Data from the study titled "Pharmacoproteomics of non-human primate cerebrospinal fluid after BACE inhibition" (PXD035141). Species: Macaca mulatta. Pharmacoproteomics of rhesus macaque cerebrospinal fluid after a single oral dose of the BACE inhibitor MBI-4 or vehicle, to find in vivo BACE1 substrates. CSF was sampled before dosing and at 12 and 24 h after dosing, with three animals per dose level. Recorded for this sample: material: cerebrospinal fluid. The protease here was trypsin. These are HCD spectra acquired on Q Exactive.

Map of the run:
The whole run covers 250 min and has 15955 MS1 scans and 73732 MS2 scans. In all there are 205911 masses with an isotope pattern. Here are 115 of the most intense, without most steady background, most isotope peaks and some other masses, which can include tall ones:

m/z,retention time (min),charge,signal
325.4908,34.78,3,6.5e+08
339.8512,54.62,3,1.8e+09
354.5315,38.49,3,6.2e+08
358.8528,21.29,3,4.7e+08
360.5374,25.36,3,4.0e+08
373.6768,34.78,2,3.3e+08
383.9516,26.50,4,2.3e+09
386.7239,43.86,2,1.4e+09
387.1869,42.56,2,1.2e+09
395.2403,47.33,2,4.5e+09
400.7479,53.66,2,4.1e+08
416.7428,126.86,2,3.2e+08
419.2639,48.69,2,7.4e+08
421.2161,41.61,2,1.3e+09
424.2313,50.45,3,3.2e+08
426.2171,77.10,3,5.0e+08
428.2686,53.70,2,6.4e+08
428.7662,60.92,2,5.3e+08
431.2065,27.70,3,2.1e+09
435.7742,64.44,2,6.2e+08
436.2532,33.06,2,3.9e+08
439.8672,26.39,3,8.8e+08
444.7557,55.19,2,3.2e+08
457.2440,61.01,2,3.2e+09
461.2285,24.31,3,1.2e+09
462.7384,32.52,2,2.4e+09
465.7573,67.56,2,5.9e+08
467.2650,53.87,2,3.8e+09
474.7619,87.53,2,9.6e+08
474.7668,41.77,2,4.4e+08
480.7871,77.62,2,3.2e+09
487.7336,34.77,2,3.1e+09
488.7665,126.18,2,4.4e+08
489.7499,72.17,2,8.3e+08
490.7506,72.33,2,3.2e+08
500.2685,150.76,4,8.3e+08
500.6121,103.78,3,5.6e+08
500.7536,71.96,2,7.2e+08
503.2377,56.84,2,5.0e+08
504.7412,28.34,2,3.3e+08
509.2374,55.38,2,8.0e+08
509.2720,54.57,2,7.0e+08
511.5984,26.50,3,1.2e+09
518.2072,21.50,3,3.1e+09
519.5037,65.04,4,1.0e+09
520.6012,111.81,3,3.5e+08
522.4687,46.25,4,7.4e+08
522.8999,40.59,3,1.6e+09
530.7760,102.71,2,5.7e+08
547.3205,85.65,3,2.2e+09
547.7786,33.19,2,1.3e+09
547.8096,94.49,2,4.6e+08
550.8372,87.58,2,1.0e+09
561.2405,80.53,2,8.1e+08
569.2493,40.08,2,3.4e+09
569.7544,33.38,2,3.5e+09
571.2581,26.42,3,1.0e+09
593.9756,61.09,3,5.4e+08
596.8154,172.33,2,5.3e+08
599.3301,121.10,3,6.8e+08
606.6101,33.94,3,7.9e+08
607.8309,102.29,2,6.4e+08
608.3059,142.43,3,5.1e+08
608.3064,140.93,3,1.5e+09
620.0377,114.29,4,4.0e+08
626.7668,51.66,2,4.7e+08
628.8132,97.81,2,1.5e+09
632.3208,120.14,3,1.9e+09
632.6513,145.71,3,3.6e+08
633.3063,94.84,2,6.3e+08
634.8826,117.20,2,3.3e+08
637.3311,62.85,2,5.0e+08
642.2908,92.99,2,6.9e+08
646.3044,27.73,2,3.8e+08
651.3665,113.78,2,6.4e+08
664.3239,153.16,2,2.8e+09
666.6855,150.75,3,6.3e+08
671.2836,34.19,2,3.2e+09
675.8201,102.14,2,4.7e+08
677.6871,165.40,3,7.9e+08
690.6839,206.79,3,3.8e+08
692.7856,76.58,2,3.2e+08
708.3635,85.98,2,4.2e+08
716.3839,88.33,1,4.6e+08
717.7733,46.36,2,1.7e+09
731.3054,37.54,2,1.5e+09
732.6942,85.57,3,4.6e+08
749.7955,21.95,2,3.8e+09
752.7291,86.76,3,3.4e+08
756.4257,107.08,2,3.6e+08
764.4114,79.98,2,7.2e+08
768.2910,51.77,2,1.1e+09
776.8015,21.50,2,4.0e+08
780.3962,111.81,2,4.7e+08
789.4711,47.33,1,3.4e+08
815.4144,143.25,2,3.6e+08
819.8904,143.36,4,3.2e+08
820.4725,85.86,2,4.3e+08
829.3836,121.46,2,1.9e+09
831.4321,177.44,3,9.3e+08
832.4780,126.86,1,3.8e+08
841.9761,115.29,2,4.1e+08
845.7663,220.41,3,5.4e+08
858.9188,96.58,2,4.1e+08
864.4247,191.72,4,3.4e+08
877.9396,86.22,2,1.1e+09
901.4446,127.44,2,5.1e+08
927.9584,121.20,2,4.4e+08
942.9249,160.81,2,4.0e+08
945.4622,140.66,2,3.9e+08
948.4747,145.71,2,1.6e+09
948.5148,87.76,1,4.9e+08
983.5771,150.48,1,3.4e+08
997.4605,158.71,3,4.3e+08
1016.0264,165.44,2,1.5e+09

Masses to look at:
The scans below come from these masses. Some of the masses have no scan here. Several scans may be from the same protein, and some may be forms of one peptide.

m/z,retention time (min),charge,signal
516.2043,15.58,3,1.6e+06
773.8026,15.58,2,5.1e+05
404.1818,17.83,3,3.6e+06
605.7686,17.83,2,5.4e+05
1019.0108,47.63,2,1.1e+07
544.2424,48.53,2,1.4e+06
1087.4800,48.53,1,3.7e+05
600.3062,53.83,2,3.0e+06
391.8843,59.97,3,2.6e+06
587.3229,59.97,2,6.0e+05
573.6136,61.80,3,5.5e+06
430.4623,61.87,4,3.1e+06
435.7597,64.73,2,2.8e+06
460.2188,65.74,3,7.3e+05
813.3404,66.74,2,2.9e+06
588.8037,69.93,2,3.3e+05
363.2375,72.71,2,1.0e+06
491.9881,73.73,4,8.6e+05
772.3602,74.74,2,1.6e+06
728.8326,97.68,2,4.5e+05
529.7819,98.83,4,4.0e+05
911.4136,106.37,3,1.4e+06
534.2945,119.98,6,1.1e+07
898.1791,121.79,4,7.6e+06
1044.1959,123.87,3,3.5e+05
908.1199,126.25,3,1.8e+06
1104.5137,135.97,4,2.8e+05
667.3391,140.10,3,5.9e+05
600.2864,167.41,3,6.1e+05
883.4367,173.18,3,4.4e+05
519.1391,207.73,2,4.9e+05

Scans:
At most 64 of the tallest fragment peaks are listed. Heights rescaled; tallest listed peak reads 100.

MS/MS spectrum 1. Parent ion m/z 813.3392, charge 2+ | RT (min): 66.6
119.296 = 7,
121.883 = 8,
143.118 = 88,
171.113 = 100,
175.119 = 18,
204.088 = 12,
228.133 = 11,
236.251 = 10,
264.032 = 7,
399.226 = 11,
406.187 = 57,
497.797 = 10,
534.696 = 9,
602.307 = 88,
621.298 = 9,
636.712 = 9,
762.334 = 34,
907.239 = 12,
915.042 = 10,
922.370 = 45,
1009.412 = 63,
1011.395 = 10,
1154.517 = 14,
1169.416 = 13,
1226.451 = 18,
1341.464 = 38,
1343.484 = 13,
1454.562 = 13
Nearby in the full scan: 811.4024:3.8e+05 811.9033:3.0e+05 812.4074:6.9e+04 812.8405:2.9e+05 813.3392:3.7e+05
Annotation: 143.12 (a2) | 171.11 (b2) | 175.12 (y1) | 399.23 (b4) | 406.19 (y3) | 602.31 (y5) | 762.33 (y6) | 922.37 (y7) | 1009.41 (y8) | 1169.42 (y9) | 1226.45 (y10) | 1341.46 (y11) | 1454.56 (y12)
Peptide call: AVLDGC(+57.02)SC(+57.02)C(+57.02)PVC(+57.02)AR picked at isotope +1 [secure]
Protein: CCN family member 3 (CCN3, F6WCM6)

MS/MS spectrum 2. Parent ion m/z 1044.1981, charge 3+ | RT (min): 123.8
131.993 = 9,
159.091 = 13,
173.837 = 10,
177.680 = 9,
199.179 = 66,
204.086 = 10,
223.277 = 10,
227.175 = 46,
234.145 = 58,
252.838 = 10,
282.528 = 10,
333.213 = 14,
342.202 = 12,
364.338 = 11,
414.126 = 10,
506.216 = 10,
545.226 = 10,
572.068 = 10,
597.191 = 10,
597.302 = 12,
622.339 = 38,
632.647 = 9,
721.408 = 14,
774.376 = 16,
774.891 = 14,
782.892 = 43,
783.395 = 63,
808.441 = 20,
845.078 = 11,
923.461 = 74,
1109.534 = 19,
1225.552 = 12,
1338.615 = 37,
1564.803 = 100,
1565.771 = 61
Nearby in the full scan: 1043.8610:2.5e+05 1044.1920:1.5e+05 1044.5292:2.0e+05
Annotation: -
Peptide call: unidentified

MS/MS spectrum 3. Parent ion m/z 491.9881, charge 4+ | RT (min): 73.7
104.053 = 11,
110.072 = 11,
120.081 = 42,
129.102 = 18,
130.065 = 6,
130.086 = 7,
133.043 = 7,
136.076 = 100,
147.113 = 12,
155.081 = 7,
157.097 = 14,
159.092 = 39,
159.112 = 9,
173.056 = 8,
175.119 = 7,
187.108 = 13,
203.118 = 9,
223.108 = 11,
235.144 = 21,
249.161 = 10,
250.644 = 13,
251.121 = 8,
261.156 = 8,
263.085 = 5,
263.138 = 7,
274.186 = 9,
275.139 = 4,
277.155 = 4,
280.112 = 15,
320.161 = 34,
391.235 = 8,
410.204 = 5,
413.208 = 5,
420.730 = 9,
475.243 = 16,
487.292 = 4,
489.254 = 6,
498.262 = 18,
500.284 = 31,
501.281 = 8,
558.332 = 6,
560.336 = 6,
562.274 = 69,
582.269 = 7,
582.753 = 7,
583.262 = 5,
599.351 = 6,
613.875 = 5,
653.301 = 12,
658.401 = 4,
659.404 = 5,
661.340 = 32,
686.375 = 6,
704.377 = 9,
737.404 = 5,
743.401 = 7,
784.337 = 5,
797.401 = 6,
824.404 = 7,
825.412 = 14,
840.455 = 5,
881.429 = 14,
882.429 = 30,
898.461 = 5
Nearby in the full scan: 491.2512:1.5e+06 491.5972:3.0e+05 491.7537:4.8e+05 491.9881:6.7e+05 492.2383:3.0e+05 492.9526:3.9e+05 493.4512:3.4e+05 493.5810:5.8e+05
Annotation: 104.05 (M immonium) | 110.07 (H immonium) | 129.10 (y1-H2O) | 130.09 (y1-NH3) | 147.11 (y1) | 159.09 (W immonium) | 489.25 (y9-H2O++) | 498.26 (y9++) | 582.27 (b7) | 653.30 (b8) | 784.34 (b9) | 881.43 (y8-NH3) | 898.46 (y8)
Peptide call: AGHTSGAAMWPGTDVEIHK [probable]
Protein: Ectonucleotide pyrophosphatase/phosphodiesterase family member 5 (ENPP5, G7MPH5)

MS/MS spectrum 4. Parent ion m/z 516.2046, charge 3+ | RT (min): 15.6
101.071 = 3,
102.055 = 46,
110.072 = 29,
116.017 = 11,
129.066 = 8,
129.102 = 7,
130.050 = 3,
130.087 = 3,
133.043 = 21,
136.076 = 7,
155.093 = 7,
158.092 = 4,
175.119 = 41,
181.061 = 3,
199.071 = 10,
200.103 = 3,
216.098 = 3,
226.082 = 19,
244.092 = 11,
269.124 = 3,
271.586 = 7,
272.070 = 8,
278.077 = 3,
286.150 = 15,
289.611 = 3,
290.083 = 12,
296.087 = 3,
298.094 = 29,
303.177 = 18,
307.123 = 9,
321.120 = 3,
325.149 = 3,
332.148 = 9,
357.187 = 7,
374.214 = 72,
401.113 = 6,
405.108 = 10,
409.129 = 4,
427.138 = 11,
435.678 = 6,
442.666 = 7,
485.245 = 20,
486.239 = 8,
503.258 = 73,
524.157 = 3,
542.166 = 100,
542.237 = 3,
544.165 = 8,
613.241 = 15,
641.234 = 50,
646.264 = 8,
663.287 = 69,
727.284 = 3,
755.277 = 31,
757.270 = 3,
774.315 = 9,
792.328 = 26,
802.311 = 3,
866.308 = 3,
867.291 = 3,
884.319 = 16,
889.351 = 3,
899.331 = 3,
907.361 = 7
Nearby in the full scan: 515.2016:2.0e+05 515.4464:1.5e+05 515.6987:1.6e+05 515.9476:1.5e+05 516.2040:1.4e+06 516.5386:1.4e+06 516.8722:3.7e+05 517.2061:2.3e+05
Annotation: 101.07 (Q immonium) | 102.06 (E immonium) | 110.07 (H immonium) | 133.04 (C(cam) immonium) | 158.09 (y1-NH3) | 175.12 (y1) | 200.10 (AQ internal) | 216.10 (NE-CO internal) | 226.08 (NE-H2O internal) | 244.09 (NE internal) | 271.59 (b4++) | 272.07 (C(+57.02)E-H2O internal) | 286.15 (y2-NH3) | 290.08 (C(+57.02)E internal) | 298.09 (b2) | 303.18 (y2) | 321.12 (b5++) | 332.15 (y5++) | 357.19 (y3-NH3) | 374.21 (y3) | 405.11 (C(+57.02)ED internal) | 409.13 (b3-H2O) | 427.14 (b3) | 442.67 (b7++) | 485.25 (y4-H2O) | 503.26 (y4) | 524.16 (b4-H2O) | 542.17 (b4) | 613.24 (a5) | 641.23 (b5) | 646.26 (y5-NH3) | 663.29 (y5) | 727.28 (a6) | 755.28 (b6) | 774.32 (y6-H2O) | 792.33 (y6) | 866.31 (b7-H2O) | 867.29 (b7-NH3) | 884.32 (b7) | 889.35 (y7-NH3)
Peptide call: HC(+57.02)EDVNEC(+57.02)EAQR [secure]
Protein: Fibulin-2 (FBLN2, F6UHI1)

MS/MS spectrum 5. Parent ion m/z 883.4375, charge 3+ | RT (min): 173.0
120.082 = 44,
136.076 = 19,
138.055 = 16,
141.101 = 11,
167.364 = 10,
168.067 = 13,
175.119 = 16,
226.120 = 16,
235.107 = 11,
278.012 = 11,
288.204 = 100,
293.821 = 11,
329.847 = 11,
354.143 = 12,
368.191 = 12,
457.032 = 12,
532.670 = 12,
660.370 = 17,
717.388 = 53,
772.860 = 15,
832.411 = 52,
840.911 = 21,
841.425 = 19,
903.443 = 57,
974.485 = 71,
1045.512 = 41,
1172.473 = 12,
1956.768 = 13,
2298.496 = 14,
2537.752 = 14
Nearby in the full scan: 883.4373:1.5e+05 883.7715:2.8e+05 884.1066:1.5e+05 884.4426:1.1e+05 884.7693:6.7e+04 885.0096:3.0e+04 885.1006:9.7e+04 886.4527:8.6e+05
Annotation: 120.08 (F immonium) | 175.12 (y1) | 235.11 (b2) | 288.20 (y2) | 660.37 (y6) | 717.39 (y7) | 832.41 (y8) | 840.91 (y20++) | 903.44 (y9) | 974.49 (y10) | 1045.51 (y11)
Peptide call: FSLFGLSSEPGGGAAGPAAAADGGTVDLR [probable]
Protein: Golgi-resident adenosine 3',5'-bisphosphate 3'-phosphatase (BPNT2, A0A5F8A653)

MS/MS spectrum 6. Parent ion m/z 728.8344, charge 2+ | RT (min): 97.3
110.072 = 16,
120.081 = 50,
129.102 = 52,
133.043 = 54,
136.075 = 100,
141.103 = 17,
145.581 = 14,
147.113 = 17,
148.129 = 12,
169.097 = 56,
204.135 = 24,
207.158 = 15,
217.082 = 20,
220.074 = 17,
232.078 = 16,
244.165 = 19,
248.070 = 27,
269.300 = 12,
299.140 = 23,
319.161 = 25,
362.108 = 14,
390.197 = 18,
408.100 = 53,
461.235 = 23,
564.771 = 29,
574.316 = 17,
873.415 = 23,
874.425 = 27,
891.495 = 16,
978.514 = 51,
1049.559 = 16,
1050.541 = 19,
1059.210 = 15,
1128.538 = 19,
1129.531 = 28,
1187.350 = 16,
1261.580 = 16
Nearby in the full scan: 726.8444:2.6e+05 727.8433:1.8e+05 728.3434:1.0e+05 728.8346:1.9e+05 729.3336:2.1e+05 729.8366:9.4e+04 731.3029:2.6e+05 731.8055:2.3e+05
Annotation: 120.08 (F immonium) | 129.10 (y1-H2O) | 133.04 (a1) | 147.11 (y1) | 204.14 (y2) | 220.07 (a2) | 248.07 (b2) | 319.16 (y3) | 390.20 (y4) | 408.10 (b3) | 461.24 (y5) | 574.32 (y6) | 891.50 (y9) | 978.51 (y10) | 1049.56 (y11)
Peptide call: C(+57.02)SC(+57.02)ASGFLLAADGK [secure]
Protein: Fibulin-2 (FBLN2, F6UHI1)

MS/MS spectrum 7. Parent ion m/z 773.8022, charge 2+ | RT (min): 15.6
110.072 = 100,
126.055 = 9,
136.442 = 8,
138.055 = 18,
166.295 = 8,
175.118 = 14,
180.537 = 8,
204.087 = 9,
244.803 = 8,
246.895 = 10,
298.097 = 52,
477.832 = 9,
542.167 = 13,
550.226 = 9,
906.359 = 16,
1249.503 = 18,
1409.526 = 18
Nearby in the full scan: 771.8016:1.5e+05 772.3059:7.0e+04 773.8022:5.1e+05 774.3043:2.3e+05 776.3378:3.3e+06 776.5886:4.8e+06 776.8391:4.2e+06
The same neutral mass as scan 4, at another charge and at about the same time. The peaks in common include scan 4's b2, b4 and y1.
Annotation: 110.07 (H immonium) | 175.12 (y1) | 298.10 (b2) | 542.17 (b4) | 906.36 (y7) | 1249.50 (y10) | 1409.53 (y11)
Peptide call: HC(+57.02)EDVNEC(+57.02)EAQR [probable]
Protein: Fibulin-2 (FBLN2, F6UHI1)

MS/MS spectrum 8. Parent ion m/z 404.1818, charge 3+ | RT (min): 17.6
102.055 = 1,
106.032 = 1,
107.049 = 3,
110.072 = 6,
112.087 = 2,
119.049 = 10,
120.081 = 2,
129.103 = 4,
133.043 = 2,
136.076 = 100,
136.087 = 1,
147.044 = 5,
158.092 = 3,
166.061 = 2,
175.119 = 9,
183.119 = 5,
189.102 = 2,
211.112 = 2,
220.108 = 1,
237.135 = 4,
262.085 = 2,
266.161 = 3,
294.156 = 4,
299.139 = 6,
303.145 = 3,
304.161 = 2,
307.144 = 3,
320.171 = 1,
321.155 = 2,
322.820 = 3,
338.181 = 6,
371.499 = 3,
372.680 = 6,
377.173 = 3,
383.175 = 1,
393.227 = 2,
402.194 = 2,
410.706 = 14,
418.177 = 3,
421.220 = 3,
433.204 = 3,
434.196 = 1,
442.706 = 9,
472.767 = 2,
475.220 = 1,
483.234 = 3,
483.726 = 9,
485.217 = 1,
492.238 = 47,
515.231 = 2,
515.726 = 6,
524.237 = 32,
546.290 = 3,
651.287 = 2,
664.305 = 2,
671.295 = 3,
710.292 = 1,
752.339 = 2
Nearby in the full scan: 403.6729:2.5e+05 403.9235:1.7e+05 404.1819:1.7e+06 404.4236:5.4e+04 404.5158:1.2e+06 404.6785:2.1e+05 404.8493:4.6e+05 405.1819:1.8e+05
Annotation: 102.06 (E immonium) | 112.09 (R-NH3 immonium) | 136.08 (Y immonium) | 158.09 (y1-NH3) | 175.12 (y1) | 262.09 (NM(+15.99) internal) | 299.14 (a2) | 320.17 (y2-H2O) | 321.16 (y2-NH3) | 338.18 (y2) | 410.71 (y6-CH4SO++) | 421.22 (y3-CH4SO) | 434.20 (y6-NH3++) | 442.71 (y6++) | 483.23 (b3) | 485.22 (y3) | 492.24 (y7-CH4SO++) | 515.23 (y7-H2O++) | 515.73 (y7-NH3++) | 524.24 (y7++) | 664.31 (y5-CH4SO) | 710.29 (y5-H2O)
Peptide call: YYRENM(+15.99)YR [secure]
Protein: Major prion protein (PRNP, P67997)

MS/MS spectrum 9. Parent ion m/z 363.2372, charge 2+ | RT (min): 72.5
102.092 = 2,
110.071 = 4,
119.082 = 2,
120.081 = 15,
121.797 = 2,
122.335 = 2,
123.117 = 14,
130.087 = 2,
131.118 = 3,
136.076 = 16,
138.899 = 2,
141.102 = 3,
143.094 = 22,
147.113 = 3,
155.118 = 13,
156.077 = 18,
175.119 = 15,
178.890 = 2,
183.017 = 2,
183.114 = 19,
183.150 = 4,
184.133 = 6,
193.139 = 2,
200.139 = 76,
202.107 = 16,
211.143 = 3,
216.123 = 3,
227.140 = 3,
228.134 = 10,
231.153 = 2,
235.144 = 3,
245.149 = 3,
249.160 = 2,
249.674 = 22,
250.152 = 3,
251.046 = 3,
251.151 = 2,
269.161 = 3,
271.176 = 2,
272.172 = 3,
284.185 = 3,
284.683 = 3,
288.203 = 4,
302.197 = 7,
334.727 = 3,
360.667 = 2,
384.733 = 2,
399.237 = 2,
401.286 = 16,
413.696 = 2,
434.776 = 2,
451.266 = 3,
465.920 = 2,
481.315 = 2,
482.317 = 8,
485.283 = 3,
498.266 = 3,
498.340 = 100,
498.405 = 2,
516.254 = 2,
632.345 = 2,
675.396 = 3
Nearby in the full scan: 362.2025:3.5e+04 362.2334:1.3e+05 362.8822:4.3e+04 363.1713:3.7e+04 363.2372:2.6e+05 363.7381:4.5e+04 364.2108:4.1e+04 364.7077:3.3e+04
Annotation: -
Peptide call: unidentified

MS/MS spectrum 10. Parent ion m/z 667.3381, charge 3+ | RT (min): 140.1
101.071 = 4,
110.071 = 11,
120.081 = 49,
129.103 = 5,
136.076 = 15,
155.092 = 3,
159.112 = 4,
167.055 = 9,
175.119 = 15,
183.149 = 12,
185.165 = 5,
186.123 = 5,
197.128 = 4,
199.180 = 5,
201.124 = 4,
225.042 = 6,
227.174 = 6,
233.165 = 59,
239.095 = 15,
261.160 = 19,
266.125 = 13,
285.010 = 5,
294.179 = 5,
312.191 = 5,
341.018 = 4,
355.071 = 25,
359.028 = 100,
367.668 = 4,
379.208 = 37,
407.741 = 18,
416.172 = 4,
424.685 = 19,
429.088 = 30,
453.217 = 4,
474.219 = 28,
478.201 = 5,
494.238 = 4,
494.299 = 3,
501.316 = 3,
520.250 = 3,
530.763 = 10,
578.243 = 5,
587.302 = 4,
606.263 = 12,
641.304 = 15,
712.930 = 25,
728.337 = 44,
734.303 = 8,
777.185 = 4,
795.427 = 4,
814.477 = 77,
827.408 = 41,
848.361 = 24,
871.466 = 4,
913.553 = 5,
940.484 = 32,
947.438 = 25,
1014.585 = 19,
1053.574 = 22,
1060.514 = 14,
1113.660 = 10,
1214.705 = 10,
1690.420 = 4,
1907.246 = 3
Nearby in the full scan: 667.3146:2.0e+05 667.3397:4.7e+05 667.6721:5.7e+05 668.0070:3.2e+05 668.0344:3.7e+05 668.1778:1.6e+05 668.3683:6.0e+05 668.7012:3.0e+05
Annotation: 101.07 (Q immonium) | 110.07 (H immonium) | 120.08 (F immonium) | 175.12 (y1) | 199.18 (LL-CO internal) | 227.17 (LL internal) | 266.13 (b2) | 367.67 (b6++) | 379.21 (y3) | 416.17 (b7-NH3++) | 424.69 (b7++) | 474.22 (b8++) | 478.20 (b4) | 494.24 (y4) | 530.76 (b9++) | 587.30 (b10++) | 606.26 (b5) | 641.30 (y5) | 728.34 (y6) | 827.41 (y7) | 848.36 (b7) | 940.48 (y8) | 947.44 (b8) | 1053.57 (y9) | 1060.51 (b9)
Peptide call: HQPDQQNVLLVSFDGFR [secure]
Protein: Ectonucleotide pyrophosphatase/phosphodiesterase family member 5 (ENPP5, G7MPH5)

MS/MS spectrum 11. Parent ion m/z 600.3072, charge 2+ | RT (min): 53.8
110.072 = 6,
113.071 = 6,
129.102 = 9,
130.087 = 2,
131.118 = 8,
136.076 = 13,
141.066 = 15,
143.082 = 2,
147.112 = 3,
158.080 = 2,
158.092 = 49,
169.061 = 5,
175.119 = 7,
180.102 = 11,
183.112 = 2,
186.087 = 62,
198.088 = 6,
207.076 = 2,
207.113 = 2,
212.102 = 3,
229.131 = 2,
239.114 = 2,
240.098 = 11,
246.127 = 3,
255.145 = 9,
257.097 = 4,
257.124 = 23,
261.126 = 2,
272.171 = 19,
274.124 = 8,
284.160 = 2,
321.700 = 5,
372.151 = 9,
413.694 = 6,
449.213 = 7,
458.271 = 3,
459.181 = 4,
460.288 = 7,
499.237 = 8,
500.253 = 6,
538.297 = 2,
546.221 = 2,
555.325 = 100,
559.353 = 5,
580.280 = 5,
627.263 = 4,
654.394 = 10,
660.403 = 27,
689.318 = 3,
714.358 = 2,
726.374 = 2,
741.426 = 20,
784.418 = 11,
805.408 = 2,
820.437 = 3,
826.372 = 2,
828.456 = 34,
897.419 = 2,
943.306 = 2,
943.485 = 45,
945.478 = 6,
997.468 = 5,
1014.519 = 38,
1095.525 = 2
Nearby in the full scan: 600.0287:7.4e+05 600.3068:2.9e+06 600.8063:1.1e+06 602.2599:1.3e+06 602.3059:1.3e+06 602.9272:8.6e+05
Annotation: 143.08 (AA internal) | 158.09 (a2) | 169.06 (b2-NH3) | 175.12 (y1) | 186.09 (b2) | 229.13 (a3) | 239.11 (b3-H2O) | 240.10 (b3-NH3) | 255.15 (y2-NH3) | 257.12 (b3) | 272.17 (y2) | 284.16 (SVP internal) | 372.15 (b4) | 458.27 (y4) | 459.18 (b5) | 538.30 (y5-NH3) | 555.33 (y5) | 654.39 (y6) | 741.43 (y7) | 828.46 (y8) | 943.49 (y9) | 1014.52 (y10)
Peptide call: NAADSSVPSVPR [secure]
Protein: Kunitz-type protease inhibitor 2 (SPINT2, H9EX54)

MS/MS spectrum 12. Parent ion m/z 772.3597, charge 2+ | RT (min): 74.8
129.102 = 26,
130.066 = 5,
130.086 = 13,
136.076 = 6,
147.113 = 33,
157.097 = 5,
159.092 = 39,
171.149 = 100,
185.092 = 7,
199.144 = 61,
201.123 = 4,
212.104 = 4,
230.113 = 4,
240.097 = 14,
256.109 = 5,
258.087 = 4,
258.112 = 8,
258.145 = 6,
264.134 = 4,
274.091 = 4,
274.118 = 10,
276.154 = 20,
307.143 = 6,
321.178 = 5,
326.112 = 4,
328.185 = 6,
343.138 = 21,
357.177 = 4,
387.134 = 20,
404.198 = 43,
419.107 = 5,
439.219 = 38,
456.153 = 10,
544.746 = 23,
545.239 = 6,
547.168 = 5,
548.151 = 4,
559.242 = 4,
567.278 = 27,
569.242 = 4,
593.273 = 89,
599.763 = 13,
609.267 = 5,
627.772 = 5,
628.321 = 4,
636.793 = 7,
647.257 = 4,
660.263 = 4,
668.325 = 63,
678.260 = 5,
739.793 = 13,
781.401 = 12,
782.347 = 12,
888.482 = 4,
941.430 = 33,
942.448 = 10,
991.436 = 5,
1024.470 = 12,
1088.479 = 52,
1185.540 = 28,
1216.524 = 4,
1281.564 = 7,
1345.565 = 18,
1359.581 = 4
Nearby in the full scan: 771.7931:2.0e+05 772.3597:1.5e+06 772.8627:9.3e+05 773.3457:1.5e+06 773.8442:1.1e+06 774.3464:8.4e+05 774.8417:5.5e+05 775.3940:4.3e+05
Annotation: 129.10 (y1-H2O) | 130.09 (y1-NH3) | 136.08 (Y immonium) | 147.11 (y1) | 171.15 (a2) | 199.14 (b2) | 212.10 (TQ-H2O internal) | 230.11 (TQ internal) | 258.15 (y2-H2O) | 276.15 (y2) | 328.19 (b3) | 357.18 (VEQ internal) | 439.22 (y3) | 544.75 (y8++) | 567.28 (y4) | 599.76 (y9-H2O++) | 668.33 (y5) | 781.40 (y6) | 941.43 (y7) | 1024.47 (y8-CH4SO) | 1088.48 (y8) | 1216.52 (y9) | 1345.57 (y10)
Peptide call: VVEQM(+15.99)C(+57.02)ITQYEK [secure]
Protein: Major prion protein (PRNP, P67997)

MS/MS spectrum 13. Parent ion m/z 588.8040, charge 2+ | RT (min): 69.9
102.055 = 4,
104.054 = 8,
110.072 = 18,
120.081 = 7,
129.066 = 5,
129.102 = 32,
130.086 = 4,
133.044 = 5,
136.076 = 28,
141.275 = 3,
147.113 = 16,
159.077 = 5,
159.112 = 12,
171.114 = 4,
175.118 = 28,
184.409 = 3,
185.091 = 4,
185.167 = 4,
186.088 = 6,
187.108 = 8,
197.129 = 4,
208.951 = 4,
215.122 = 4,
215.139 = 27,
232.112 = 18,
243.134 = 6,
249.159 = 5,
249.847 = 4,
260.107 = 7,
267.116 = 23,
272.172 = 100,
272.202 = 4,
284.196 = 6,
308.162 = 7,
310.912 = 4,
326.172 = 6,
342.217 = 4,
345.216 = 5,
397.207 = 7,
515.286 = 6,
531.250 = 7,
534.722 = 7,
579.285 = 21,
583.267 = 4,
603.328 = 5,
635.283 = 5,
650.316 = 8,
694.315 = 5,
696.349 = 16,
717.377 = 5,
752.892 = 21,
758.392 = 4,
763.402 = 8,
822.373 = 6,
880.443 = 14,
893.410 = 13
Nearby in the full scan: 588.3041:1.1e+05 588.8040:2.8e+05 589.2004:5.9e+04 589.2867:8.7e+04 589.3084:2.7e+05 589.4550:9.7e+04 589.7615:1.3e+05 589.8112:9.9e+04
Annotation: 136.08 (Y immonium) | 171.11 (b2) | 175.12 (y1) | 272.17 (y2) | 284.20 (b3) | 531.25 (y5) | 694.32 (y6) | 822.37 (y7) | 893.41 (y8)
Peptide call: IGLAQYSGDPR [secure]
Protein: Collagen alpha-1(XIV) chain (EGK_19236, A0A8J8YCD9)

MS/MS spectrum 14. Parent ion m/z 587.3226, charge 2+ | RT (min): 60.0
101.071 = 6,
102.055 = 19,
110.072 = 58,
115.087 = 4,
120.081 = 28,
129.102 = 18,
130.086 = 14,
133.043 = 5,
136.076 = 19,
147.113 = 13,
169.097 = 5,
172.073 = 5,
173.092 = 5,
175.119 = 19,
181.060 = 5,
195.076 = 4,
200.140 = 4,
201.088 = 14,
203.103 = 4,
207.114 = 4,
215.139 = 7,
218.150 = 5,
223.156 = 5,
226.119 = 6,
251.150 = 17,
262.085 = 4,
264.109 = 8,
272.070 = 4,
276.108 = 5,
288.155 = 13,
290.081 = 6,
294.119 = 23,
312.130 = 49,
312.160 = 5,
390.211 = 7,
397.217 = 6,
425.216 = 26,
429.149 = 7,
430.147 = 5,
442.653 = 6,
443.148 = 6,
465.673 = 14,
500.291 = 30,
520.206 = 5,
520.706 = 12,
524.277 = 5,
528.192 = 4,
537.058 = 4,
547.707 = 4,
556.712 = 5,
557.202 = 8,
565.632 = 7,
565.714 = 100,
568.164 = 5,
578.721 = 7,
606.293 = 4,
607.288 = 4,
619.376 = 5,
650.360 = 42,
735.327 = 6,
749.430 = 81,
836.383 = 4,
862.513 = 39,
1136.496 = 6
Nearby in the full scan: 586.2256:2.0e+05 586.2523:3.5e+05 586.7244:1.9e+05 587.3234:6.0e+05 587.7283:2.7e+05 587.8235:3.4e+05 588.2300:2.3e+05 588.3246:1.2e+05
Annotation: 110.07 (H immonium) | 120.08 (F immonium) | 175.12 (y1) | 223.16 (HL-CO internal) | 251.15 (HL internal) | 294.12 (b3-H2O) | 312.13 (b3) | 390.21 (y3) | 397.22 (a4) | 425.22 (b4) | 500.29 (y8++) | 524.28 (b5) | 650.36 (y5) | 749.43 (y6) | 862.51 (y7)
Peptide call: SSHLVFINTR [secure]
Protein: Collectin-12 (COLEC12, A0A1D5R904)

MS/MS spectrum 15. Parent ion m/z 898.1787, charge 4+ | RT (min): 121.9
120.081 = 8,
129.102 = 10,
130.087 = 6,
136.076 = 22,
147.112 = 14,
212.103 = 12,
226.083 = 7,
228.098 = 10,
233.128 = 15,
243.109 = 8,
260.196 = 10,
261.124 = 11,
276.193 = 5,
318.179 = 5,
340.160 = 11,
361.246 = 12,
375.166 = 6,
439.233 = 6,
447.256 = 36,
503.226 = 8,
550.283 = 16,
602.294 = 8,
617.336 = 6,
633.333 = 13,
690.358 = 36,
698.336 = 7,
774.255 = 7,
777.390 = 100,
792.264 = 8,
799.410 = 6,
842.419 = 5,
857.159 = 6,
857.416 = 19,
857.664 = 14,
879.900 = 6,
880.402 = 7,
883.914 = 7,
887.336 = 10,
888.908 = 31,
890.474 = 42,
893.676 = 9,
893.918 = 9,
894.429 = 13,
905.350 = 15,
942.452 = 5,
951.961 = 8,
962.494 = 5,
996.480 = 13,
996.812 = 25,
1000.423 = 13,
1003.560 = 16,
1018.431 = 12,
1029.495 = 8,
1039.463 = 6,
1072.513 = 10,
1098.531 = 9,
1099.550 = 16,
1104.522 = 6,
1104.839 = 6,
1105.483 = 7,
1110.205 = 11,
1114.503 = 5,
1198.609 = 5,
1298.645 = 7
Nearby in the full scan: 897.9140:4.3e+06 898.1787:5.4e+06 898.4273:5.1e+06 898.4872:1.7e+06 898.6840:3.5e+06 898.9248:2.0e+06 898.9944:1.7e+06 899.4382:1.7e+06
Annotation: 120.08 (F immonium) | 129.10 (y1-H2O) | 130.09 (y1-NH3) | 136.08 (Y immonium) | 147.11 (y1) | 233.13 (a2) | 243.11 (b2-H2O) | 260.20 (y2) | 261.12 (b2) | 340.16 (PNQ internal) | 361.25 (y3) | 375.17 (b3) | 439.23 (PNQV internal) | 503.23 (b4) | 550.28 (y9++) | 602.29 (b5) | 698.34 (b11++) | 842.42 (y14-H2O++) | 857.16 (y28++++) | 857.42 (y28++++ M+1) | 857.66 (y28++++ M+2) | 893.68 (p-NH3++++) | 951.96 (y16++) | 962.49 (y8) | 996.48 (y24+++) | 996.81 (y24+++ M+1) | 1029.50 (y25+++) | 1099.55 (y9) | 1110.21 (y27+++) | 1198.61 (y10)
Peptide call: YPNQVYYRPVDQYSNQNNFVHDC(+57.02)VNITIK picked at isotope +1 [favoured]
Protein: Major prion protein (PRNP, P67997), if the peptide is right

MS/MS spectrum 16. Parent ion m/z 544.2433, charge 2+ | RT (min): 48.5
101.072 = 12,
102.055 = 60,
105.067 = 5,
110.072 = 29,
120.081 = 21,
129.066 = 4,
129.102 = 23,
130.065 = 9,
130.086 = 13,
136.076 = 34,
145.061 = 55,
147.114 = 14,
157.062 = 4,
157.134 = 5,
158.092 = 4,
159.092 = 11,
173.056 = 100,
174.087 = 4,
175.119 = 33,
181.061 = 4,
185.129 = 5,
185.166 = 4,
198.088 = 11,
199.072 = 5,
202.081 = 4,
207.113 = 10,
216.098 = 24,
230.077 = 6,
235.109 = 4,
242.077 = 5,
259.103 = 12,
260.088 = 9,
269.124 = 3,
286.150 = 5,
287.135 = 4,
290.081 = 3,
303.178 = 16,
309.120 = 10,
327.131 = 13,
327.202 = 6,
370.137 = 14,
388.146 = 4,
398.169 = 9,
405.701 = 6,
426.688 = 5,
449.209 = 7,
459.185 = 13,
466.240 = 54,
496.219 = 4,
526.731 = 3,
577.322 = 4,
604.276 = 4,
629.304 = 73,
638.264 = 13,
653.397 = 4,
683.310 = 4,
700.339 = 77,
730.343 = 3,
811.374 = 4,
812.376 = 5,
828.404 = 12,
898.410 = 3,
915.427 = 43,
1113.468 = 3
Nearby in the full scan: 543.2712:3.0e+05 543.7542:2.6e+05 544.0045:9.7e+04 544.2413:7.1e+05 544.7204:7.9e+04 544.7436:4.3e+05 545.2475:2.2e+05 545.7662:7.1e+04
Annotation: 101.07 (Q immonium) | 102.06 (E immonium) | 136.08 (Y immonium) | 145.06 (a1) | 158.09 (y1-NH3) | 173.06 (b1) | 175.12 (y1) | 198.09 (SQ-H2O internal) | 207.11 (AY-CO internal) | 216.10 (SQ internal) | 235.11 (AY internal) | 242.08 (b2-H2O) | 260.09 (b2) | 269.12 (SQA-H2O internal) | 286.15 (y2-NH3) | 287.14 (SQA internal) | 303.18 (y2) | 327.13 (YY internal) | 370.14 (b3-H2O) | 388.15 (b3) | 398.17 (AYY internal) | 449.21 (y3-NH3) | 459.19 (b4) | 466.24 (y3) | 629.30 (y4) | 683.31 (y5-NH3) | 700.34 (y5) | 811.37 (y6-NH3) | 828.40 (y6) | 898.41 (y7-NH3) | 915.43 (y7)
Peptide call: (+43.01)-ESQAYYQR [probable]
Protein: Major prion protein (PRNP, P67997)

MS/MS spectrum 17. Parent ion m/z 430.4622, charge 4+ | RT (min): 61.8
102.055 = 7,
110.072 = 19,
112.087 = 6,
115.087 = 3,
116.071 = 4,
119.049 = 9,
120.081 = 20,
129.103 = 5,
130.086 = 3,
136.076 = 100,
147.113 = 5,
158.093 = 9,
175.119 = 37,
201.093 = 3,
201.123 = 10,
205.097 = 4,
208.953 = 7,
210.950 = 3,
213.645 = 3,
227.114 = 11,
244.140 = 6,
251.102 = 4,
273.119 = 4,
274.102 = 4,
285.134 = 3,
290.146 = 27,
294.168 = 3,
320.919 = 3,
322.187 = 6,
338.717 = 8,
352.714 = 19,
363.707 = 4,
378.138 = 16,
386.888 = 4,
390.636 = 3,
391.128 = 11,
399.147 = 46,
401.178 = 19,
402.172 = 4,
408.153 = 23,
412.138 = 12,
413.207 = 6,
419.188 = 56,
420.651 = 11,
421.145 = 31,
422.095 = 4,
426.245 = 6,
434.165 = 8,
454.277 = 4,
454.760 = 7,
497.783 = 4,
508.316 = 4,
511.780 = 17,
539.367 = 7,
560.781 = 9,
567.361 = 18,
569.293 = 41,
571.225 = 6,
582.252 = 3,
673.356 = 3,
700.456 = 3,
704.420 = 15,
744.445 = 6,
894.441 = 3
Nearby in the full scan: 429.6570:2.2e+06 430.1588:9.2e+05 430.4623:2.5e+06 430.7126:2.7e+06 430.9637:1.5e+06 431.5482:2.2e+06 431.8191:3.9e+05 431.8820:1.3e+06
Annotation: 102.06 (E immonium) | 110.07 (H immonium) | 112.09 (R-NH3 immonium) | 120.08 (F immonium) | 136.08 (Y immonium) | 158.09 (y1-NH3) | 175.12 (y1) | 201.09 (y3-H2O++) | 205.10 (FG internal) | 227.11 (b2-NH3) | 244.14 (b2) | 273.12 (y2-NH3) | 285.13 (HF internal) | 290.15 (y2) | 352.71 (b6++) | 401.18 (y3-H2O) | 419.19 (y3) | 426.25 (b7++) | 434.17 (FGND internal) | 454.28 (b4) | 454.76 (b8++) | 511.78 (b9++) | 539.37 (a5) | 560.78 (b10-NH3++) | 567.36 (b5) | 569.29 (b10++) | 582.25 (y4) | 704.42 (b6)
Peptide call: SRPLIHFGNDYEDR [secure]
Protein: Major prion protein (PRNP, P67997)

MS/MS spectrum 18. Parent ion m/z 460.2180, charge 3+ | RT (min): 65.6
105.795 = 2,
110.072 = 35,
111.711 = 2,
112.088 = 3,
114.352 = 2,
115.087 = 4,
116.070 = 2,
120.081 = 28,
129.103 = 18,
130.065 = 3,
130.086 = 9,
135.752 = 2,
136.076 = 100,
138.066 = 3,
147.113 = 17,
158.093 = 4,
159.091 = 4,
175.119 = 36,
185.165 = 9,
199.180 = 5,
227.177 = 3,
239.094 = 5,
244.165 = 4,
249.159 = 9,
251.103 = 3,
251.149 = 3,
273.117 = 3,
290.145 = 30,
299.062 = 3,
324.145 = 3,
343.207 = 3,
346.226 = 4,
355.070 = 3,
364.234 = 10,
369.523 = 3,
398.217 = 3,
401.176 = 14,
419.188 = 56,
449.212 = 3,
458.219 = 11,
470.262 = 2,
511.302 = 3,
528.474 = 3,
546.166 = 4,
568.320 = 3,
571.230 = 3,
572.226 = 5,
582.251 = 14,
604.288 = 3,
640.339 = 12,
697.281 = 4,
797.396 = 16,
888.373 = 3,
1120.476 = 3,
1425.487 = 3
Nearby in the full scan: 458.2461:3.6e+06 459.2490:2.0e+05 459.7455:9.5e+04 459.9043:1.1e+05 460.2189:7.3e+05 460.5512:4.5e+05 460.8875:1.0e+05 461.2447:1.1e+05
Against scan 17, the neutral mass is about 340.19 Da lighter. Recurring here: scan 17's y1, y2, y3 and y4. Moved by the same mass: scan 17's b5 to 227.18 (b2 here), b6 to 364.23 (b3 here).
Annotation: 110.07 (H immonium) | 112.09 (R-NH3 immonium) | 120.08 (F immonium) | 136.08 (Y immonium) | 158.09 (y1-NH3) | 175.12 (y1) | 199.18 (a2) | 227.18 (b2) | 251.15 (IH internal) | 273.12 (y2-NH3) | 290.15 (y2) | 346.23 (b3-H2O) | 364.23 (b3) | 398.22 (IHF internal) | 401.18 (y3-H2O) | 419.19 (y3) | 511.30 (b4) | 568.32 (b5) | 582.25 (y4) | 697.28 (y5) | 797.40 (b7)
Peptide call: LIHFGNDYEDR [secure]
Protein: Major prion protein (PRNP, P67997)

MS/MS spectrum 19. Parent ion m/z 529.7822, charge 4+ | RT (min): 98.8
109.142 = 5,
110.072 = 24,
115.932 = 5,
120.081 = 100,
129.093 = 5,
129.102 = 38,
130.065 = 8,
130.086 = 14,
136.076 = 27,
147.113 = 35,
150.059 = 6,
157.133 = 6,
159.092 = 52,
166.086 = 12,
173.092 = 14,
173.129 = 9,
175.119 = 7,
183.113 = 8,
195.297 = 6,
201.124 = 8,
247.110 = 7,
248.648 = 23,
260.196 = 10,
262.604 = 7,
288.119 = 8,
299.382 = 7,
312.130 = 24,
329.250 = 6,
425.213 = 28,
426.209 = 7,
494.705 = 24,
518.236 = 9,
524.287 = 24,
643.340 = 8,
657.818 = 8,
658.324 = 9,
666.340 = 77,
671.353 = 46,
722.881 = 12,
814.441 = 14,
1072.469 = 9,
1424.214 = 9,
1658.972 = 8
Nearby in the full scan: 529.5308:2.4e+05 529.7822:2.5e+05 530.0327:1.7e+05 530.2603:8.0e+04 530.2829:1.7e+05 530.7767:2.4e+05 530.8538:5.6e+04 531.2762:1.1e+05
Annotation: 110.07 (H immonium) | 120.08 (F immonium) | 129.10 (y1-H2O) | 130.09 (y1-NH3) | 147.11 (y1) | 159.09 (W immonium) | 260.20 (y2) | 312.13 (b3) | 425.21 (b4) | 524.29 (b5) | 657.82 (y10-NH3++) | 658.32 (y10-NH3++ M+1) | 666.34 (y10++) | 671.35 (b6) | 722.88 (y11++)
Peptide call: SSHLVFINTREEQQWIK picked at isotope +1 [probable]
Protein: Collectin-12 (COLEC12, A0A1D5R904)

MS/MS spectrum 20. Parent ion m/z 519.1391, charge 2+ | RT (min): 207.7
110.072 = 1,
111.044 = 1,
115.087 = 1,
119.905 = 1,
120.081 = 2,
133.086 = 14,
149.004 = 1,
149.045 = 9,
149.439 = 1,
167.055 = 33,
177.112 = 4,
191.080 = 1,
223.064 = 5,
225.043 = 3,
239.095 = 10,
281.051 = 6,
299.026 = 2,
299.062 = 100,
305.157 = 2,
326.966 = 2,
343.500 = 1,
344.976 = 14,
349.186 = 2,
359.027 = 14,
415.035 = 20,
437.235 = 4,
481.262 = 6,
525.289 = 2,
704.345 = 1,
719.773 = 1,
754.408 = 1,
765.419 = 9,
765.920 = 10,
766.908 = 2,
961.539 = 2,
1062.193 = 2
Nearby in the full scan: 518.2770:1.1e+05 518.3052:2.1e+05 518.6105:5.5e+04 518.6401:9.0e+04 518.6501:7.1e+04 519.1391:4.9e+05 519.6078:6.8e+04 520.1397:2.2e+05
Annotation: -
Peptide call: no confident match

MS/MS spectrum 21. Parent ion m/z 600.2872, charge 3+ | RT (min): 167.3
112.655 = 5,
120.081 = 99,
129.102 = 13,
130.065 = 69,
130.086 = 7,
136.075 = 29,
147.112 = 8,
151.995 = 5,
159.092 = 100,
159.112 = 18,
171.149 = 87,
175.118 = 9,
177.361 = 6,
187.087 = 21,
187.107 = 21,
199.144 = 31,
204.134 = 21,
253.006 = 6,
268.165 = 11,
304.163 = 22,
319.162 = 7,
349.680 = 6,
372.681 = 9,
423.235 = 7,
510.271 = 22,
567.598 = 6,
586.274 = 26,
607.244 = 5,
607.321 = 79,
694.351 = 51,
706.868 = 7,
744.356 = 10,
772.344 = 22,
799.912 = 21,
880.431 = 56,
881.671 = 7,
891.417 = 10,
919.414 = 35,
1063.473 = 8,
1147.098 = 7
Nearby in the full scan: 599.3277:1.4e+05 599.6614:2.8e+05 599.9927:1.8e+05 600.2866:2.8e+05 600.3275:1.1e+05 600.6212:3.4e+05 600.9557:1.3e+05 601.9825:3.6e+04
Annotation: 120.08 (F immonium) | 159.09 (W immonium) | 175.12 (y1) | 304.16 (y5++) | 423.24 (y3) | 510.27 (y4) | 586.27 (b4) | 607.32 (y5) | 694.35 (y6) | 744.36 (a5) | 772.34 (b5) | 880.43 (y7) | 919.41 (b6)
Peptide call: DRWQWFWSPSTFR [secure]
Protein: Apolipoprotein C-IV (APOC4, A0A5F8A7J9)

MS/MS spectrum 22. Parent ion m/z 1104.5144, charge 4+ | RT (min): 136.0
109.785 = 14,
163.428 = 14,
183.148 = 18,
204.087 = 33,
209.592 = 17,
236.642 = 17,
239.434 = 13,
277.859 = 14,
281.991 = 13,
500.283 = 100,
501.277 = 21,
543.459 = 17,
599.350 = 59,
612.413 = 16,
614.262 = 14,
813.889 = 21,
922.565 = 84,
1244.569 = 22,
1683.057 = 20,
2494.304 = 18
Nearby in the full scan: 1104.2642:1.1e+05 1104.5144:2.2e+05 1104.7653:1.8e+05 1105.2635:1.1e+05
Annotation: 500.28 (y4) | 599.35 (y5) | 922.57 (y8) | 1244.57 (b11)
Peptide call: VRAEGQLC(+57.02)ESNPNLGYPC(+57.02)NHVMLSC(+57.02)C(+57.02)EGEEPLIVPEVR picked at isotope +2 [uncertain]
Protein: Fibulin-2 (FBLN2, F6UHI1), if the peptide is right

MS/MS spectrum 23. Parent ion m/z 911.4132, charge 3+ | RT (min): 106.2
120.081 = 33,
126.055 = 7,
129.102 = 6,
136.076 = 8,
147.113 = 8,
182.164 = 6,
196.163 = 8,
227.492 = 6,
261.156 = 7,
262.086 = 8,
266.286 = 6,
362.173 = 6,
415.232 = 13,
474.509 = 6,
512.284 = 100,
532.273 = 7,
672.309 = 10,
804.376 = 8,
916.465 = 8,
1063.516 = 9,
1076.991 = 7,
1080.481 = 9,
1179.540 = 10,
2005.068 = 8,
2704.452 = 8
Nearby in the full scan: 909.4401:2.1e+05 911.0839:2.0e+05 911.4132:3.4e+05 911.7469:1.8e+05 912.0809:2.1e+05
Annotation: 120.08 (F immonium) | 129.10 (y1-H2O) | 136.08 (Y immonium) | 147.11 (y1) | 261.16 (y3) | 262.09 (C(+57.02)T internal) | 362.17 (FVD internal) | 415.23 (y5) | 512.28 (y6) | 532.27 (b10++) | 672.31 (y7) | 916.47 (b9)
Peptide call: GRVPAGQSYFVDFGSTEC(+57.02)TC(+57.02)PPGGGK picked at isotope +1 [probable]
Protein: Fibulin-2 (FBLN2, F6UHI1)

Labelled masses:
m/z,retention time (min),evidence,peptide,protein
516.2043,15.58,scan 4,HC(+57.02)EDVNEC(+57.02)EAQR,FBLN2
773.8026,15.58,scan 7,HC(+57.02)EDVNEC(+57.02)EAQR,FBLN2
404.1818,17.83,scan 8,YYRENM(+15.99)YR,PRNP
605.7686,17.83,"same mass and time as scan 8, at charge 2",YYRENM(+15.99)YR,PRNP
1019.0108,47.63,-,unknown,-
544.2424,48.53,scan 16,(+43.01)-ESQAYYQR,PRNP
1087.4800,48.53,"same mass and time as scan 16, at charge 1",(+43.01)-ESQAYYQR,PRNP
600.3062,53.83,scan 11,NAADSSVPSVPR,SPINT2
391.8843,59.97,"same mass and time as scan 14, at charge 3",SSHLVFINTR,COLEC12
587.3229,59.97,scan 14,SSHLVFINTR,COLEC12
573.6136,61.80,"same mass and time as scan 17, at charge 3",SRPLIHFGNDYEDR,PRNP
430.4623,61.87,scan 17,SRPLIHFGNDYEDR,PRNP
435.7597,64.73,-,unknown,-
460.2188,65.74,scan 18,LIHFGNDYEDR,PRNP
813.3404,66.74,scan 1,AVLDGC(+57.02)SC(+57.02)C(+57.02)PVC(+57.02)AR picked at isotope +1,CCN3
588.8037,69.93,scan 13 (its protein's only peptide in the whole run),IGLAQYSGDPR,Collagen alpha-1(XIV) chain (A0A8J8YCD9) (rests on one peptide)
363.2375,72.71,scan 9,unknown,-
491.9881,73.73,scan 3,AGHTSGAAMWPGTDVEIHK,ENPP5
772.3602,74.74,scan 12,VVEQM(+15.99)C(+57.02)ITQYEK,PRNP
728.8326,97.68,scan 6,C(+57.02)SC(+57.02)ASGFLLAADGK,FBLN2
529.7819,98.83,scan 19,SSHLVFINTREEQQWIK picked at isotope +1,COLEC12
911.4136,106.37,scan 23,GRVPAGQSYFVDFGSTEC(+57.02)TC(+57.02)PPGGGK picked at isotope +1,FBLN2
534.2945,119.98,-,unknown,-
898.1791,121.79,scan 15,YPNQVYYRPVDQYSNQNNFVHDC(+57.02)VNITIK picked at isotope +1 (uncertain),"PRNP, if the peptide is right"
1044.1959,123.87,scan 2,unknown,-
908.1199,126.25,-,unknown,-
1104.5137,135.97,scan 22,VRAEGQLC(+57.02)ESNPNLGYPC(+57.02)NHVMLSC(+57.02)C(+57.02)EGEEPLIVPEVR picked at isotope +2 (uncertain),"FBLN2, if the peptide is right"
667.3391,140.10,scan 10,HQPDQQNVLLVSFDGFR,ENPP5
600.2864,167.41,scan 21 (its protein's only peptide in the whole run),DRWQWFWSPSTFR,APOC4 (rests on one peptide)
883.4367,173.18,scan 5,FSLFGLSSEPGGGAAGPAAAADGGTVDLR,BPNT2
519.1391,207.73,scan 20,unknown,-

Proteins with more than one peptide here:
- Scans 3 and 10: 2 peptides of Ectonucleotide pyrophosphatase/phosphodiesterase family member 5 (ENPP5, G7MPH5). These scans cover residues 23-39 and 130-148 of its 477 residues.
- Scans 4, 6, 7 and 23: 3 peptides of Fibulin-2 (FBLN2, F6UHI1). These scans cover residues 81-106 and 967-992 of its 1225 residues. Scan 22 may belong here too.
- Scans 8, 12, 16, 17 and 18: 5 peptides of Major prion protein (PRNP, P67997). These scans cover residues 135-156 and 209-228 of its 253 residues. Scan 15 may belong here too.
- Scans 14 and 19: 2 peptides of Collectin-12 (COLEC12, A0A1D5R904). These scans cover residues 639-655 of its 739 residues.